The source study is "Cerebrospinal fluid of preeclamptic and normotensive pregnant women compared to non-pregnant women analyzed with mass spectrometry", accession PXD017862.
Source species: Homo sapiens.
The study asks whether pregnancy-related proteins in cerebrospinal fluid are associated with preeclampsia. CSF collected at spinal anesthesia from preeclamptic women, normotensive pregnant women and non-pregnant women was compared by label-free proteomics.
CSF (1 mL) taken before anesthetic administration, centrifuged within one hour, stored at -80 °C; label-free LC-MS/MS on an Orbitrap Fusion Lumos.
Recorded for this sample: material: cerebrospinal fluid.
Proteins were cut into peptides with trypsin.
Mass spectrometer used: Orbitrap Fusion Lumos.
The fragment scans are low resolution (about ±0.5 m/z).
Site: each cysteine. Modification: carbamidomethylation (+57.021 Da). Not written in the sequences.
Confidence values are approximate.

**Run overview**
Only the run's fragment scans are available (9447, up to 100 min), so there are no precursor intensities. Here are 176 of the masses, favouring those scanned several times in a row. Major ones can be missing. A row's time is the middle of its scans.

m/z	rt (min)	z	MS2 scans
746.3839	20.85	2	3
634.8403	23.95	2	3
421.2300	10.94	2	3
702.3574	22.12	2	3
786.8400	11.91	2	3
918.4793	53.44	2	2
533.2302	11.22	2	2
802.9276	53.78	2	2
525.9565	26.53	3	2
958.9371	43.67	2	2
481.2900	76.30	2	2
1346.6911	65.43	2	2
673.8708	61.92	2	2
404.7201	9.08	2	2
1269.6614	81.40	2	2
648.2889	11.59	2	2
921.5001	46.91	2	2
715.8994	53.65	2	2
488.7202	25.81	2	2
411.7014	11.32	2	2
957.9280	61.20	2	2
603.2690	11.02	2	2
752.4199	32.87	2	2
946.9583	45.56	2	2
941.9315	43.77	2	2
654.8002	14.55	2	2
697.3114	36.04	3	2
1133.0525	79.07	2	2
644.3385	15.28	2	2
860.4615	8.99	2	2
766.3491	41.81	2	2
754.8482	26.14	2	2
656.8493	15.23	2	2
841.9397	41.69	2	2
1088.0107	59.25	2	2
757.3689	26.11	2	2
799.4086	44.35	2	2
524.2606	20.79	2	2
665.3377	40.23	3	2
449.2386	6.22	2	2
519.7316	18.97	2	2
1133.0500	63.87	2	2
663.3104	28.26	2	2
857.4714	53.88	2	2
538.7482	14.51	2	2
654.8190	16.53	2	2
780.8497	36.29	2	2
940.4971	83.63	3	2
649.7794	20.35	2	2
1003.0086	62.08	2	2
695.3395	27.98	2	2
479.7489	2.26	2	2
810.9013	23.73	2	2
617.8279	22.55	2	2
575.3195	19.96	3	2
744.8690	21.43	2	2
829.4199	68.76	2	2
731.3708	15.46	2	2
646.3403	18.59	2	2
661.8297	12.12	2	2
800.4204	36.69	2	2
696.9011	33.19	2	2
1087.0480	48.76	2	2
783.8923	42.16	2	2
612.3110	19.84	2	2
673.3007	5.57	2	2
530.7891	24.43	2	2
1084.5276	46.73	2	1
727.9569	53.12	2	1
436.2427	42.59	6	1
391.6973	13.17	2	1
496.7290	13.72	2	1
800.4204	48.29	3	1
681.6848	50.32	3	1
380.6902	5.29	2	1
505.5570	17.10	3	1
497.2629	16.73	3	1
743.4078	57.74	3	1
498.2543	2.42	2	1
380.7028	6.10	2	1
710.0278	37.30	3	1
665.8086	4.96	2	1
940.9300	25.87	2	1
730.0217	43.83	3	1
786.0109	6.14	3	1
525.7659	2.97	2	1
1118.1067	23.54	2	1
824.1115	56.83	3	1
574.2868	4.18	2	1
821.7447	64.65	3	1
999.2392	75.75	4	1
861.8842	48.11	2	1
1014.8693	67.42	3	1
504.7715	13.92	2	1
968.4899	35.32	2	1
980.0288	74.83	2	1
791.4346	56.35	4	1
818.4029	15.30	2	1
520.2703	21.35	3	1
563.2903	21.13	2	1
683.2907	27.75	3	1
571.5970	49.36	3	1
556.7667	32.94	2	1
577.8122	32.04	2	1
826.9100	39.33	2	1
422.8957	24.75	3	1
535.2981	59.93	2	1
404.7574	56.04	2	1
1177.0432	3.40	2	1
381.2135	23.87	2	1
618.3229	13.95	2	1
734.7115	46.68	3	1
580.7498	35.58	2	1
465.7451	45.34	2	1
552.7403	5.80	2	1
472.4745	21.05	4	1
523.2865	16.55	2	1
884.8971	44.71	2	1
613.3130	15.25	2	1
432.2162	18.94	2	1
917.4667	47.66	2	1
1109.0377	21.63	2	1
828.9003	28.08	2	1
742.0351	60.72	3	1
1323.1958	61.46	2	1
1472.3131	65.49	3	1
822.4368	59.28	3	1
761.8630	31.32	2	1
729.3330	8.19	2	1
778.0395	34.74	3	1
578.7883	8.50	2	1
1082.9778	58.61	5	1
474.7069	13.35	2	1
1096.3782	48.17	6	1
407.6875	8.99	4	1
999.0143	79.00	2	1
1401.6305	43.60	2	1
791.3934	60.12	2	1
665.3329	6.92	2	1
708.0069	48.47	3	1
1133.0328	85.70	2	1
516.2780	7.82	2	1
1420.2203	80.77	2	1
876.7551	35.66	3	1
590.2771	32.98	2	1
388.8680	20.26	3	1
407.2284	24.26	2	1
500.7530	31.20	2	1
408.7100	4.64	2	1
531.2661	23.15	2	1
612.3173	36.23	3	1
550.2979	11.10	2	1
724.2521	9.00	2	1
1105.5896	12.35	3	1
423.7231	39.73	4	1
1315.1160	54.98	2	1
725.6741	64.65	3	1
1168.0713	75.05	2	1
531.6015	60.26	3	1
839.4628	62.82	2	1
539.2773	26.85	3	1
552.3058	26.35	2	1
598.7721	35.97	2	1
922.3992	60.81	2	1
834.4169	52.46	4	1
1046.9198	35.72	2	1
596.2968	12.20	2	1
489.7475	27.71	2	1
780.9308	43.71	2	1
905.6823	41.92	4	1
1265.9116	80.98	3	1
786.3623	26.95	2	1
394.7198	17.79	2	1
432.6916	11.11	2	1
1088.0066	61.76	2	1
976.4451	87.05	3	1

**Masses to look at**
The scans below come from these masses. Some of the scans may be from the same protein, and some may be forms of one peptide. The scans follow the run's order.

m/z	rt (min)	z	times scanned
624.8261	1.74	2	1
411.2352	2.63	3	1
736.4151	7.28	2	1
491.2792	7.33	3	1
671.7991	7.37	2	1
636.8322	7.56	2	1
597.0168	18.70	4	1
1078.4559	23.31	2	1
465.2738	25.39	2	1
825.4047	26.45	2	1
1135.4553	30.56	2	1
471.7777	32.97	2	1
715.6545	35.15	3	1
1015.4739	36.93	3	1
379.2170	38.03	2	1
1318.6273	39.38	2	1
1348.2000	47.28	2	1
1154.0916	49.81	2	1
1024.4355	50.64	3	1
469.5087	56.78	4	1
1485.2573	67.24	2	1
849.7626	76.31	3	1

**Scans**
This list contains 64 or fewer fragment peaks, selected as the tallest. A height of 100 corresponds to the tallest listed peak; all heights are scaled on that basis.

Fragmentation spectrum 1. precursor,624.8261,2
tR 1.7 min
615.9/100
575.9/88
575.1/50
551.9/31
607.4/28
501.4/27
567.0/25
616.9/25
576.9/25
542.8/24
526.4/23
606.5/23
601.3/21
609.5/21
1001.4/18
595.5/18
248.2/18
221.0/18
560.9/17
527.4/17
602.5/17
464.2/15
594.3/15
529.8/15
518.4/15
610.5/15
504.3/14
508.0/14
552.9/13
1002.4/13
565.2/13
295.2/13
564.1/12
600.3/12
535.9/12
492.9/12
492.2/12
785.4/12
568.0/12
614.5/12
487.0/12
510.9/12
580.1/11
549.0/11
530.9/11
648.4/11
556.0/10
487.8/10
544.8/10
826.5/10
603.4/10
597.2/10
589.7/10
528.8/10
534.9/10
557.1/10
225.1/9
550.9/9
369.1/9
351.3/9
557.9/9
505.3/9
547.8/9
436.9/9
Ion assignments: y2 248.2, y4 464.2, y5 601.3, y9++ 518.4, b3 351.3, b6 648.4, b7 785.4, b9 1001.4, b10++ 551.9, precursor-H2O++ 615.9, b9 M+1 1002.4
Candidate: RGHPTVHSETK, 99%
Source protein: Disintegrin and metalloproteinase domain-containing protein 11 (ADAM11, O75078)

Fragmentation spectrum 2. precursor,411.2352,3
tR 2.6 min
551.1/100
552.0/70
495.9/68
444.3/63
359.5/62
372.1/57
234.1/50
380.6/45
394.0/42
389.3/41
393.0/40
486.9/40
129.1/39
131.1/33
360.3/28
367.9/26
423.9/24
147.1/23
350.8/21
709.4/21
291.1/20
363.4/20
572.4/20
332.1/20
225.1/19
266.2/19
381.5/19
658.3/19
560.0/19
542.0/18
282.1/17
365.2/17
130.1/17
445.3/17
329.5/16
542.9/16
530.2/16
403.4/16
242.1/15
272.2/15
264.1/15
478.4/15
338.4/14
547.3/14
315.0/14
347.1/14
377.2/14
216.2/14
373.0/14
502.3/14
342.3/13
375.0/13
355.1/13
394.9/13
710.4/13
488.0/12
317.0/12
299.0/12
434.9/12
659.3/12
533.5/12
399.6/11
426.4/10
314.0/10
Ion assignments: y1 147.1, y2 234.1, y4 444.3, y5 572.4, y6 709.4, y6++ 355.1, y7++ 423.9, y9++ 495.9, y10++ 560.0, b2 242.1, y1-H2O 129.1, b2-NH3 225.1, y4 M+1 445.3, y6 M+1 710.4
Candidate: LQGSHHKPLSK, 99%
Source protein: Prosaposin receptor GPR37 (GPR37, O15354)

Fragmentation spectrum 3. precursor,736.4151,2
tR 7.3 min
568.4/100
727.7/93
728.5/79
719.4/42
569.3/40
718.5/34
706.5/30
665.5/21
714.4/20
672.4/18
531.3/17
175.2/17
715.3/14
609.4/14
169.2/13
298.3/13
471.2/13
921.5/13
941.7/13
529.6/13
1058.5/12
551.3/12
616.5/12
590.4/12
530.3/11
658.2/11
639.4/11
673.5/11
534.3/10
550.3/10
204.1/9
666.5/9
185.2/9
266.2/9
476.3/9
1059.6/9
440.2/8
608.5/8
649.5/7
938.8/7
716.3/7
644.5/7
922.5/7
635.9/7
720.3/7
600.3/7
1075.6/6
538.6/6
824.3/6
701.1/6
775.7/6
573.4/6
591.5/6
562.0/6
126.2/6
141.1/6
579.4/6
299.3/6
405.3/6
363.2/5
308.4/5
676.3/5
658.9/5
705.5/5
Ion assignments: y1 175.2, y5 531.3, y7 824.3, y10 1075.6, y10++ 538.6, y12++ 644.5, y13++ 701.1, b2 185.2, b3 298.3, b5 534.3, b9 941.7, y9-NH3 921.5, y10-NH3 1058.5, b6-H2O 573.4, precursor-H2O++ 727.7, y9-NH3 M+1 922.5, y10-NH3 M+1 1059.6
Candidate: ALLVHGGHRPSTAR, 99%
Source protein: Multiple epidermal growth factor-like domains protein 8 (MEGF8, Q7Z7M0)

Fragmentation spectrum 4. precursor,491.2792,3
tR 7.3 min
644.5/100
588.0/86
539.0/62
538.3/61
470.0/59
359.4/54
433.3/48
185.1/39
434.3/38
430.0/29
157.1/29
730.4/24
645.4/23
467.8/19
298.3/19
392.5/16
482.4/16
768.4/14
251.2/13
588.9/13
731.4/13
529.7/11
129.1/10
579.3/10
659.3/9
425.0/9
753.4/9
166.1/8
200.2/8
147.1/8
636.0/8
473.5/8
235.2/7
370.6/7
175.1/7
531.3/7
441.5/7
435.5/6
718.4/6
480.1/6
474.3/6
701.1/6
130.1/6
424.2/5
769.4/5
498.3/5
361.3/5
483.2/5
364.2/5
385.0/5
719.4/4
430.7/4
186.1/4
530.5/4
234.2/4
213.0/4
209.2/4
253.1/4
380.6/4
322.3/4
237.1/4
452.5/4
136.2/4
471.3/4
The same neutral mass as scan 3, at another charge and at about the same time. Recurring here: scan 3's b2, b3, y1, y5, y10++, y12++ and y13++.
Ion assignments: y1 175.1, y5 531.3, y9++ 470.0, y10++ 538.3, y10+++ 359.4, y11++ 588.0, y11+++ 392.5, y12++ 644.5, y12+++ 430.0, y13++ 701.1, y13+++ 467.8, b2 185.1, b3 298.3, b9++ 471.3, b13+++ 433.3, a2 or y1-H2O 157.1
Candidate: ALLVHGGHRPSTAR, 99%
Source protein: Multiple epidermal growth factor-like domains protein 8 (MEGF8, Q7Z7M0)

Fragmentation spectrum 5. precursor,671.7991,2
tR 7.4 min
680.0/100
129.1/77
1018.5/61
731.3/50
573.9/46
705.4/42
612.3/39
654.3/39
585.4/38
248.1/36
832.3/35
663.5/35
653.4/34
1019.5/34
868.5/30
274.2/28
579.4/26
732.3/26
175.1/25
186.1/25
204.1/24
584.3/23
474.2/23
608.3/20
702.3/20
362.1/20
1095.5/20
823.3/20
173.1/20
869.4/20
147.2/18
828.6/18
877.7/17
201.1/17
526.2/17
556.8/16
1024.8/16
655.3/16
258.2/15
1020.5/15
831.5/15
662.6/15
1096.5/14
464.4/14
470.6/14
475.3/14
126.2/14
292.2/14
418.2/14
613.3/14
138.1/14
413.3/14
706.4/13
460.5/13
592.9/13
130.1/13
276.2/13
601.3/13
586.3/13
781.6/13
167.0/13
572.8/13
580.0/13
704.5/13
Ion assignments: y1 147.2, y4 474.2, y6 731.3, y7 868.5, b3 362.1, b4 475.3, b5 612.3, y1-H2O 129.1, b2 or y2 248.1, b9 or y9 1095.5, b5 M+1 613.3, y6 M+1 732.3
Candidate: SCNLHPCPETK, 99%
Source protein: Papilin (PAPLN, O95428)

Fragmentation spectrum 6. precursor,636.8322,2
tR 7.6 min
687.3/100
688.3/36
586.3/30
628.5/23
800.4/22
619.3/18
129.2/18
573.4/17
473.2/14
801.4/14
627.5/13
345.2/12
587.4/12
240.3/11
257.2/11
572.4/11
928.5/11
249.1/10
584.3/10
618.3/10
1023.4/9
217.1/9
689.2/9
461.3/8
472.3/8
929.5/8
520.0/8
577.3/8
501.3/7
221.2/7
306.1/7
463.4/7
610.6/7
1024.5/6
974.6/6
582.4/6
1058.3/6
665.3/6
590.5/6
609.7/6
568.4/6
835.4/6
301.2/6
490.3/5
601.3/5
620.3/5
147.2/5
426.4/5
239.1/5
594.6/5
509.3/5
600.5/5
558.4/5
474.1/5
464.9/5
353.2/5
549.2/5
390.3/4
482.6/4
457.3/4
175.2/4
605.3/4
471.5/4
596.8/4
Ion assignments: y1 175.2, y3 345.2, y5 501.3, y6 572.4, y7 687.3, b6 586.3, b10 928.5, y2-NH3 257.2, y4-H2O 426.4, b6-H2O 568.4, a5 457.3, a6 558.4, b6 M+1 587.4, y7 M+1 688.3, b10 M+1 929.5
Candidate: EANLGTDAGVAVR, 55%; else AGEAKELAEAQR, 5%
Source protein: Nondiscriminating glutamyl-tRNA synthetase EARS2, mitochondrial (EARS2, Q5JPH6), if the peptide is right

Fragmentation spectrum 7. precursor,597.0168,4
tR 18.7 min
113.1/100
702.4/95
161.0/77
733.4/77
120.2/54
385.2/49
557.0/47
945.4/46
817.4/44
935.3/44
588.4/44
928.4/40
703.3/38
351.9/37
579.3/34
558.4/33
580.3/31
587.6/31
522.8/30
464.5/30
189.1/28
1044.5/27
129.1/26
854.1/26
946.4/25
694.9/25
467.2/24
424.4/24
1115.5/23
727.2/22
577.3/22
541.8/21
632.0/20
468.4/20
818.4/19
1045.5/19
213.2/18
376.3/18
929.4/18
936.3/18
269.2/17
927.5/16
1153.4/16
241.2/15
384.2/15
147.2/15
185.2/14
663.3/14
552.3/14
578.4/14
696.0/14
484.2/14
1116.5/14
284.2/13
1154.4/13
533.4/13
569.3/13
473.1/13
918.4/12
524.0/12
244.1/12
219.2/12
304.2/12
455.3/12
Ion assignments: y1 147.2, y3 376.3, y6 702.4, y6++ 351.9, y7 817.4, y8 945.4, y9 1044.5, y9++ 522.8, y10 1115.5, y10++ 558.4, y11++ 632.0, y17++ 854.1, y18++ 918.4, y20+++ 694.9, y21+++ 733.4, b2 189.1, b3 304.2, y1-H2O 129.1, y8-H2O 927.5, y8-NH3 928.4, a2 161.0, immonium F 120.2, y6 M+1 703.3, y7 M+1 818.4, y8-NH3 M+1 929.4, y8 M+1 946.4, y9 M+1 1045.5, y10 M+1 1116.5
Candidate: GMDSCKGDSGGAFAVQDPNDKTK, 99%
Source protein: Complement C1s subcomponent (C1S, P09871)

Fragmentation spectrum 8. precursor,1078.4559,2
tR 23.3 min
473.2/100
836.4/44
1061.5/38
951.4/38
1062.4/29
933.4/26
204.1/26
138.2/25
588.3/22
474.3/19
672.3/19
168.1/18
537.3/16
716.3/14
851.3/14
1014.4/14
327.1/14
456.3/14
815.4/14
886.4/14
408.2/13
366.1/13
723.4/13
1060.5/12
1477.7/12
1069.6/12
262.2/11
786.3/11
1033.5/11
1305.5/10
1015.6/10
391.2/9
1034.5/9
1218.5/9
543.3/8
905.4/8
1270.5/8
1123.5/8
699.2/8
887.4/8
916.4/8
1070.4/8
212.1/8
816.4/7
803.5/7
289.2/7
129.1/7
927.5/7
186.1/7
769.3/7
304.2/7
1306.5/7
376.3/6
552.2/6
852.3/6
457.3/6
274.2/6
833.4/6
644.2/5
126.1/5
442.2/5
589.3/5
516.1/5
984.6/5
Compared with scan 7, this peptide measures about 229.14 Da lighter. The peaks in common include that scan's b3. Moved by the same mass: scan 7's y6 to 473.2 (y4 here), y7 to 588.3 (y5 here), y8 to 716.3 (y6 here), y9 to 815.4 (y7 here), y10 to 886.4 (y8 here).
Ion assignments: y2 262.2, y3 376.3, y4 473.2, y5 588.3, y6 716.3, y7 815.4, y8 886.4, y9 1033.5, y12 1218.5, y13 1305.5, y15 1477.7, y16++ 803.5, y19++ 984.6, b3 304.2, b4 391.2, b8 851.3, b12 1123.5, b13 1270.5, y1-H2O 129.1, y4-NH3 456.3, y6-NH3 699.2, precursor-H2O++ 1069.6, y4-NH3 M+1 457.3, y4 M+1 474.3, y5 M+1 589.3, y7 M+1 816.4, b8 M+1 852.3, y8 M+1 887.4, y13 M+1 1306.5
Candidate: GMDSCKGDSGGAFAVQDPNDK, 99%
Source protein: Complement C1s subcomponent (C1S, P09871)

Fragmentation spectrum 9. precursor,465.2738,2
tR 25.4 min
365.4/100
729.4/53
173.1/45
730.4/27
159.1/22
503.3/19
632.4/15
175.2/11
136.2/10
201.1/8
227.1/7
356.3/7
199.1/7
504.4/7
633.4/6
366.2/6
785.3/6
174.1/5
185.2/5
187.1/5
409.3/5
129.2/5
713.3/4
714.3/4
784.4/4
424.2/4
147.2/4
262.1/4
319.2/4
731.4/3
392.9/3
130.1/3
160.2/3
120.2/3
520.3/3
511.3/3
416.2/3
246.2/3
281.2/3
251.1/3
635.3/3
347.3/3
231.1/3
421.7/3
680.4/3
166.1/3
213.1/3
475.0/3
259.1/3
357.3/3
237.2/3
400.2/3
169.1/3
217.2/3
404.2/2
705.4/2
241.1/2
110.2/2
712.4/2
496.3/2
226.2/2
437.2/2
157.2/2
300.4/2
Ion assignments: y1 175.2, y2 246.2, y5 503.3, y6 632.4, b2 199.1, b4-H2O 409.3, b5-H2O 496.3, y5 M+1 504.4, y6 M+1 633.4
Candidate: VVVESIGAR, 85%
Source protein: Protocadherin-15 (PCDH15, Q96QU1)

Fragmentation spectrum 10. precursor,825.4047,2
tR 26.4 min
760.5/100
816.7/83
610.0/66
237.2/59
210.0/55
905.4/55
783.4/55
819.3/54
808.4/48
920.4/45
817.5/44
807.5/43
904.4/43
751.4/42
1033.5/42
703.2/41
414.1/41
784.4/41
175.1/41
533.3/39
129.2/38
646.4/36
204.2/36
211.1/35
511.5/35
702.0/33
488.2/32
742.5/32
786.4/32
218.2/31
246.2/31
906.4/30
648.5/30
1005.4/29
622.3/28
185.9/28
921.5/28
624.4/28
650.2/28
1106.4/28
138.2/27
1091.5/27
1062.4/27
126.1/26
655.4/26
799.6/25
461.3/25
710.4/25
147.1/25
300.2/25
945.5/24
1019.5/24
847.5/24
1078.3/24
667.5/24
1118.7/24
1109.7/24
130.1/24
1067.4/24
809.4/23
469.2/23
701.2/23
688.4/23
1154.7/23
Ion assignments: y1 175.1, y4 533.3, y5 646.4, y6 783.4, y7 920.4, y8 1033.5, y10++ 610.0, y11++ 667.5, b2 246.2, b3-NH3 300.2, b4-H2O 414.1, precursor-H2O++ 816.7, y7 M+1 921.5
Candidate: NMADGQLHHIMINR, 99%
Source protein: Contactin-associated protein-like 4 (CNTNAP4, Q9C0A0)

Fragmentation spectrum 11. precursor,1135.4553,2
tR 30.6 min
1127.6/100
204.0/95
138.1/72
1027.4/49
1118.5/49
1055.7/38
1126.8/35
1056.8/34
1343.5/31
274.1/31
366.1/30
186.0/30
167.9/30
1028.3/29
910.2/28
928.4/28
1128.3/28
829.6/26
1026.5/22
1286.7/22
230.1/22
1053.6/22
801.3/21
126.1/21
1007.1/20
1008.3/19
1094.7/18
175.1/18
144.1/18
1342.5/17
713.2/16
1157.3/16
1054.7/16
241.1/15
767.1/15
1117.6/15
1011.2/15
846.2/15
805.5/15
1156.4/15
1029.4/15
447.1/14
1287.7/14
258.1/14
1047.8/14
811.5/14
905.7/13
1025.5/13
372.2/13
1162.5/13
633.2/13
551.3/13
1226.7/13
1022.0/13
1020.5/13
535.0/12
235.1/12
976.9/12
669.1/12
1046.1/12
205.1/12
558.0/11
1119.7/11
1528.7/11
Ion assignments: y1 175.1, y9 1027.4, y10 1156.4, y11 1342.5, y13 1528.7, y17++ 1007.1, y18++ 1055.7, b2 258.1, b7 829.6, b8 928.4, b7-H2O 811.5, a2 230.1, a7 801.3, y4 or a5 551.3, precursor-H2O++ 1126.8, y9 M+1 1028.3
Candidate: CPPHSYSVWEGATSCTCDR, 99%
Source protein: Ephrin type-A receptor 4 (EPHA4, P54764)

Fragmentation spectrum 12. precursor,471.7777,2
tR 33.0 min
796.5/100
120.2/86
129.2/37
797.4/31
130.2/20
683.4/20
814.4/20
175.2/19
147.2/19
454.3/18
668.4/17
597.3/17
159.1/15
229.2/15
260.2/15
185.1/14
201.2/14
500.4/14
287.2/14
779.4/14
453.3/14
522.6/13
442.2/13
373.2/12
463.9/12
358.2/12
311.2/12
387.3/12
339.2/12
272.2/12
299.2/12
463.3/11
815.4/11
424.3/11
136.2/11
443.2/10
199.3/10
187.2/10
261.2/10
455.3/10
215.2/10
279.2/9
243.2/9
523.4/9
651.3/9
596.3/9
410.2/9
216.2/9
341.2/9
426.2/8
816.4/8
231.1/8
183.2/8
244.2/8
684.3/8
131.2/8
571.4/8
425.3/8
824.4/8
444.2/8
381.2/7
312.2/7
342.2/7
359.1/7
Ion assignments: y1 147.2, y3 373.2, y6 814.4, b6 796.5, y1-H2O 129.2, b6-NH3 779.4, b2-NH3 or y2-NH3 243.2, y2 or b2 260.2, b5 or y5 683.4, immonium F 120.2, immonium Y 136.2, b6 M+1 797.4, y6 M+1 815.4
Candidate: KMFYLLK, 90%
Source protein: Golgi-resident adenosine 3',5'-bisphosphate 3'-phosphatase (BPNT2, Q9NX62)

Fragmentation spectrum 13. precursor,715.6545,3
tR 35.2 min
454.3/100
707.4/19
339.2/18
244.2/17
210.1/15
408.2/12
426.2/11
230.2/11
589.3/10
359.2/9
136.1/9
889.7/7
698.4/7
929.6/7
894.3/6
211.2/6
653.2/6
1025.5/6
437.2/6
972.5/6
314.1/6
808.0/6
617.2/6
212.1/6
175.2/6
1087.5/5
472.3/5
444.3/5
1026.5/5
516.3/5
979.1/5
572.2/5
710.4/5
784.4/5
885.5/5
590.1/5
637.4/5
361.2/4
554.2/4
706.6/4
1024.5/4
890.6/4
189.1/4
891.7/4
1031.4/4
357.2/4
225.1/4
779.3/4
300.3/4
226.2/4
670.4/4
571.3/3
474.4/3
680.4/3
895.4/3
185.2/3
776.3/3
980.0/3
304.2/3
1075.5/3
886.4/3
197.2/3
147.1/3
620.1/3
Ion assignments: y1 175.2, y2 304.2, y6 779.3, y7 894.3, y8 1031.4, y8++ 516.3, y12++ 808.0, y14++ 929.6, y15++ 979.1, b2 189.1, y7 M+1 895.4
Candidate: TSVNEHWLFHDDCTVER, 90%
Source protein: Reelin (RELN, P78509)

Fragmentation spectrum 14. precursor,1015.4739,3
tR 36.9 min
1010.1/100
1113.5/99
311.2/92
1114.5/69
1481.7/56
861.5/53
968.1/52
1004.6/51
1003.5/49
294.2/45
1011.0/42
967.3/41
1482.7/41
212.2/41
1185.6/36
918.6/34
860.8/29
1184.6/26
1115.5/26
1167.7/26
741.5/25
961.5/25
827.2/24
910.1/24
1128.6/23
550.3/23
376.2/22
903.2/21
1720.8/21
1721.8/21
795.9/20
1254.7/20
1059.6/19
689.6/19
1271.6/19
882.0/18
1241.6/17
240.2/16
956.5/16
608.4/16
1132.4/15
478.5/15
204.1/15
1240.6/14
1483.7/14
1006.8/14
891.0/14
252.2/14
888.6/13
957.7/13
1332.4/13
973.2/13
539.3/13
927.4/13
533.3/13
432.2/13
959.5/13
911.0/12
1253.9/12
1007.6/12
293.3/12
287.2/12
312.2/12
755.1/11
Ion assignments: y3 376.2, y4 539.3, y7 927.4, y10 1240.6, y11++ 689.6, y12++ 755.1, b8 956.5, b15++ 903.2, b16++ 967.3, b18++ 1059.6, b21++ 1253.9
Candidate: SRWQQGNVFSCSVMHEALHNHYTQK, 90%
Source protein: Immunoglobulin gamma-1 heavy chain (P0DOX5) (or a close relative)

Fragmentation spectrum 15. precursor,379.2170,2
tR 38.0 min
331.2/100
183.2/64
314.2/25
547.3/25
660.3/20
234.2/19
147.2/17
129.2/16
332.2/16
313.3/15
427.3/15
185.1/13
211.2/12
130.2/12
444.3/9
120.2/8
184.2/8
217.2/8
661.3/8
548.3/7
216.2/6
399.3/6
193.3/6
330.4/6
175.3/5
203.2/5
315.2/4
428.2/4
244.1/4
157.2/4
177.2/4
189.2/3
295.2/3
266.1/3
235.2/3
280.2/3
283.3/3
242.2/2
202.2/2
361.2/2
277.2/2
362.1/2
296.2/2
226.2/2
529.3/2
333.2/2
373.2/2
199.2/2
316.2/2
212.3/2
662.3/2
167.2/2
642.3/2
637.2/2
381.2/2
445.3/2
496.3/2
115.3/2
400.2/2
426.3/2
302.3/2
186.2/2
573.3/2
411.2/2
Ion assignments: no ion series assigned
Candidate: unknown

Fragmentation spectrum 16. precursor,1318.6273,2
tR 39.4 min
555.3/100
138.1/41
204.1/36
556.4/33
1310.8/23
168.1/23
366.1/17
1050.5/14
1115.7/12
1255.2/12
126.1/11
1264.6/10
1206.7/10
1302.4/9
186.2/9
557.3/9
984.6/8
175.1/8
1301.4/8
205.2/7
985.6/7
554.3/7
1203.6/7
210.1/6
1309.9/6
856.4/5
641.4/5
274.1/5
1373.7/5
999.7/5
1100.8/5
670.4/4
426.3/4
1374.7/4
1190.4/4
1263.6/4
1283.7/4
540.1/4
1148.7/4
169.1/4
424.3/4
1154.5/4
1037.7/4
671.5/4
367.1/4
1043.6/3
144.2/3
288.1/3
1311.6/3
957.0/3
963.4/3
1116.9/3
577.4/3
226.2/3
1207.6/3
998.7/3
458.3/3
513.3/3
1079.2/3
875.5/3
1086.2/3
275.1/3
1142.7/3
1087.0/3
Ion assignments: y1 175.1, y2 288.1, y4 458.3, y5 555.3, y6 670.4, y9 984.6, y12 1373.7, b2 226.2, b5 554.3, b6 641.4, b8 875.5, b10 1148.7, b11 1263.6, b4-NH3 424.3, y5 M+1 556.4, y12 M+1 1374.7
Candidate: KPSQLSSFSWDNCDEGKDPAVIR, 99%
Source protein: Ganglioside GM2 activator (GM2A, P17900)

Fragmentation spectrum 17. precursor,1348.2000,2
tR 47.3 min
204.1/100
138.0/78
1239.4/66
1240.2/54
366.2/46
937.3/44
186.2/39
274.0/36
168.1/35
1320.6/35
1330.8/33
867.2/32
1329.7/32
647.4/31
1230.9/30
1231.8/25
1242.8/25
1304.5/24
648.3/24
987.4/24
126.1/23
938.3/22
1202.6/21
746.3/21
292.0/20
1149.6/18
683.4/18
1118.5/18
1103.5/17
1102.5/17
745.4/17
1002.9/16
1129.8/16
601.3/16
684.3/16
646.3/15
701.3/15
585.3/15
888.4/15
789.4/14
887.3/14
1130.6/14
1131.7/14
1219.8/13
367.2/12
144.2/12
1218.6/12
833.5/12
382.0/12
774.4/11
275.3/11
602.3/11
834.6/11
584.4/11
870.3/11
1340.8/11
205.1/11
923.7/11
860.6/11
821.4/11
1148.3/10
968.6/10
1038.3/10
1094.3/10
Ion assignments: y6 646.3, y17++ 968.6, b3 274.0, b9 888.4, b10 987.4, b11 1102.5, b13 1329.7, b6-H2O 584.4, b6-NH3 585.3, b9-H2O 870.3, a12 or y22-H2O++ 1202.6, b13 M+1 1330.8
Candidate: ATTKLSSAQVDQVEVEYVTMASLPK, 90%
Source protein: CMRF35-like molecule 1 (CD300LF, Q8TDQ1)

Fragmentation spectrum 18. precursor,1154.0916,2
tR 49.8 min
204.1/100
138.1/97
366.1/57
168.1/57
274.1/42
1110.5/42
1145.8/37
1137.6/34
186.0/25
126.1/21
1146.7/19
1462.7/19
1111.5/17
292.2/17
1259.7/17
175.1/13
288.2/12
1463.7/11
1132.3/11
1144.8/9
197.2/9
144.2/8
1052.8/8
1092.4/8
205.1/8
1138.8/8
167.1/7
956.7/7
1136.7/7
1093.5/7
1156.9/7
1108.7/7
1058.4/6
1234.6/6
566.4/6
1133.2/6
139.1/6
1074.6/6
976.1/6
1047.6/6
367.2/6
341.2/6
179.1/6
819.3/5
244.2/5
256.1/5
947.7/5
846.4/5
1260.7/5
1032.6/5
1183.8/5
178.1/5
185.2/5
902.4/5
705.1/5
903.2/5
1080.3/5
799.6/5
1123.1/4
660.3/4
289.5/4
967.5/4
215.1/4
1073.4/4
Ion assignments: y1 175.1, y2 288.2, y9 1032.6, y11 1234.6, b3 341.2, b5 660.3, b7 846.4, b9 1073.4, b10 1144.8, a2 185.2
Candidate: LVQYRGEVQAMLGQSTEELR, 90%
Source protein: Apolipoprotein E (APOE, P02649)

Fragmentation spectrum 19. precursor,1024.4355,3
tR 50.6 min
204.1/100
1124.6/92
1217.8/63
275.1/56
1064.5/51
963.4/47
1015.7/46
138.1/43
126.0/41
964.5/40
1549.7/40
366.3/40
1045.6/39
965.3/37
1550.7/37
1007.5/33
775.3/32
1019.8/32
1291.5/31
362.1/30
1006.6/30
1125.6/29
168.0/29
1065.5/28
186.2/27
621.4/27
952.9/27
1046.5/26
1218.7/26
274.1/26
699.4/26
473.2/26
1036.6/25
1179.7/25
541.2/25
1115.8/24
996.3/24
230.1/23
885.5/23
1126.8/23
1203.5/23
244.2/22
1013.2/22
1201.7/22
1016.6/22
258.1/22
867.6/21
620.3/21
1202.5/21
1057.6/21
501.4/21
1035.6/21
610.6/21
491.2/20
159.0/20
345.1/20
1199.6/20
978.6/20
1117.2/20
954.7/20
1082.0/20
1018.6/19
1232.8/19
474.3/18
Ion assignments: y8 963.4, y9 1064.5, y10 1179.7, y14 1549.7, y14++ 775.3, y20++ 1045.6, y22++ 1124.6, y23++ 1217.8, y24++ 1291.5, b2 275.1, b3 362.1, b4 491.2, y20-H2O++ 1036.6, b2-NH3 258.1, b3-NH3 345.1, b5-H2O 620.3, precursor-H2O+++ 1018.6, immonium W 159.0, y9 M+1 1065.5, y14 M+1 1550.7
Candidate: CNSEFWSATSGSHAPASDDTPEFCAALR, 90%
Source protein: Repulsive guidance molecule A (RGMA, Q96B86)

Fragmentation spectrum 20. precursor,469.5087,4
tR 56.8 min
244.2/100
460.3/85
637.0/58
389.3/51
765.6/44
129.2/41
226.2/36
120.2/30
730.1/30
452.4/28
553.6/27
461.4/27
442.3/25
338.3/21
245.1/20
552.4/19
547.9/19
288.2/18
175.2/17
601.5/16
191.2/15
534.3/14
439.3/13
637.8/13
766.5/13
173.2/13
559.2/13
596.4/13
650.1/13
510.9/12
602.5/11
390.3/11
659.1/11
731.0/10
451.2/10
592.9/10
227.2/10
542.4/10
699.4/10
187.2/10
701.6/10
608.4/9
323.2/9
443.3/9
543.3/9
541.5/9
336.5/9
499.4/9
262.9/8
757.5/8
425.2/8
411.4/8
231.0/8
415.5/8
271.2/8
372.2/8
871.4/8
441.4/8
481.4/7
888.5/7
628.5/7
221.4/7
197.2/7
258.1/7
Ion assignments: y1 175.2, y2 288.2, y13++ 757.5, y15++ 888.5, b13++ 730.1, y2-NH3 271.2, immonium F 120.2
Candidate: VFDVDRDGVLSRVELR, 80%; else EVTIKKPNGETSTTTIR, 10%
Source protein: Ubiquitin carboxyl-terminal hydrolase 32 (USP32, Q8NFA0), if the peptide is right

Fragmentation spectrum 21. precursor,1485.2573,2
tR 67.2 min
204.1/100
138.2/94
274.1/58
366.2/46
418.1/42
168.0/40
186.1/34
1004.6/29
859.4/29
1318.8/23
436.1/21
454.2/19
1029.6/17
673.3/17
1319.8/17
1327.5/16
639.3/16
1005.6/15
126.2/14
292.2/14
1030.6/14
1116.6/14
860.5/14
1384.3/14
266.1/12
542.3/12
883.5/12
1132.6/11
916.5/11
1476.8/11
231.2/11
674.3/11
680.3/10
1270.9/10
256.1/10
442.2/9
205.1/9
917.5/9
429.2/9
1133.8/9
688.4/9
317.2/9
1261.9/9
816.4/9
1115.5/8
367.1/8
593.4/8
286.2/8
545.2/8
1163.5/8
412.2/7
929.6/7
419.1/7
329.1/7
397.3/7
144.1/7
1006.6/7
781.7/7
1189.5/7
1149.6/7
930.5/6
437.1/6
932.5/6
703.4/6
Ion assignments: y2 204.1, y3 317.2, y5 593.4, y6 680.3, y9 1004.6, y10 1132.6, y11 1261.9, b2 266.1, b3 429.2, b4 542.3, b5 673.3, b6 859.4, b7 916.5, b8 1029.6, b9 1116.6, y2-H2O 186.1, y10-NH3 1115.5, b3-NH3 412.2, b21++ or y22++ 1270.9, y12 or b11 1318.8, b6 M+1 860.5, y9 M+1 1005.6, b8 M+1 1030.6, y10 M+1 1133.8
Candidate: KHYLMWGLSSDFWGEKPNLSYIIGK, 99%
Source protein: Complement C3 (C3, P01024)

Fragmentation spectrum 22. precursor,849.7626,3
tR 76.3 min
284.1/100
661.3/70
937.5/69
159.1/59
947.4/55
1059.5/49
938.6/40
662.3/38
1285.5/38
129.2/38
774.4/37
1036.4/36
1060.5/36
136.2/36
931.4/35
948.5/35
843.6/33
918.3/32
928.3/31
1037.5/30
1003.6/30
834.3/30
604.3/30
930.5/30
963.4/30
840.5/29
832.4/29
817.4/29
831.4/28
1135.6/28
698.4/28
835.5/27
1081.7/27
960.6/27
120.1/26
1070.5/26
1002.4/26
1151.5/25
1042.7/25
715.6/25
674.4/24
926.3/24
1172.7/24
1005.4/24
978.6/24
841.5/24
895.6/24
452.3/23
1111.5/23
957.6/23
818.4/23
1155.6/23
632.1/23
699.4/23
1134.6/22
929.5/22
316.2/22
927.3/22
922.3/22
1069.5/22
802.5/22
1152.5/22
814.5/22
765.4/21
Ion assignments: y5 604.3, y6 661.3, y7 774.4, y8 937.5, y9 1036.4, y1-H2O 129.2, y17-H2O++ 960.6, b11-H2O 1151.5, b18-H2O++ 963.4, b21-H2O++ 1135.6, a10 1070.5, immonium Y 136.2, immonium W 159.1, y6 M+1 662.3, y8 M+1 938.6, y9 M+1 1037.5, b11-H2O M+1 1152.5
Candidate: QTGPILGNMWAIDNVYIGPSCLK, 90%
Source protein: Reelin (RELN, P78509)

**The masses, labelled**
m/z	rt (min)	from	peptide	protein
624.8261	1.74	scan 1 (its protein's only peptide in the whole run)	RGHPTVHSETK	ADAM11 (rests on one peptide)
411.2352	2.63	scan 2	LQGSHHKPLSK	GPR37
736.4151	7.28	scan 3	ALLVHGGHRPSTAR	MEGF8
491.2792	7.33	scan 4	ALLVHGGHRPSTAR	MEGF8
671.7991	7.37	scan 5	SCNLHPCPETK	PAPLN
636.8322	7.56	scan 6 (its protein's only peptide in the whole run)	EANLGTDAGVAVR (uncertain)	EARS2, if the peptide is right (rests on one peptide)
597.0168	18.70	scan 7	GMDSCKGDSGGAFAVQDPNDKTK	C1S
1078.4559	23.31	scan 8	GMDSCKGDSGGAFAVQDPNDK	C1S
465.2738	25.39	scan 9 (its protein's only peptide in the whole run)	VVVESIGAR	PCDH15 (rests on one peptide)
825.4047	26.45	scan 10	NMADGQLHHIMINR	CNTNAP4
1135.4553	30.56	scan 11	CPPHSYSVWEGATSCTCDR	EPHA4
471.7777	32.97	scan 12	KMFYLLK	BPNT2
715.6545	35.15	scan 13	TSVNEHWLFHDDCTVER	RELN
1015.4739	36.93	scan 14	SRWQQGNVFSCSVMHEALHNHYTQK	Immunoglobulin gamma-1 heavy chain (P0DOX5) (or a close relative)
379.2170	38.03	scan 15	unlabelled	-
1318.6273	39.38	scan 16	KPSQLSSFSWDNCDEGKDPAVIR	GM2A
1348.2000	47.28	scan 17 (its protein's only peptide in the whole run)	ATTKLSSAQVDQVEVEYVTMASLPK	CD300LF (rests on one peptide)
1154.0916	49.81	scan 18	LVQYRGEVQAMLGQSTEELR	APOE
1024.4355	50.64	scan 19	CNSEFWSATSGSHAPASDDTPEFCAALR	RGMA
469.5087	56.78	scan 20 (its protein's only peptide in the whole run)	VFDVDRDGVLSRVELR (uncertain)	USP32, if the peptide is right (rests on one peptide)
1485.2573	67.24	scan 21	KHYLMWGLSSDFWGEKPNLSYIIGK	C3
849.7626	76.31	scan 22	QTGPILGNMWAIDNVYIGPSCLK	RELN

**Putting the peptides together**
- Scans 7 and 8: 2 peptides of Complement C1s subcomponent (C1S, P09871). These scans cover residues 624-646 of its 688 residues.
- Scans 13 and 22: 2 peptides of Reelin (RELN, P78509). These scans cover residues 654-676 and 2705-2721 of its 3460 residues.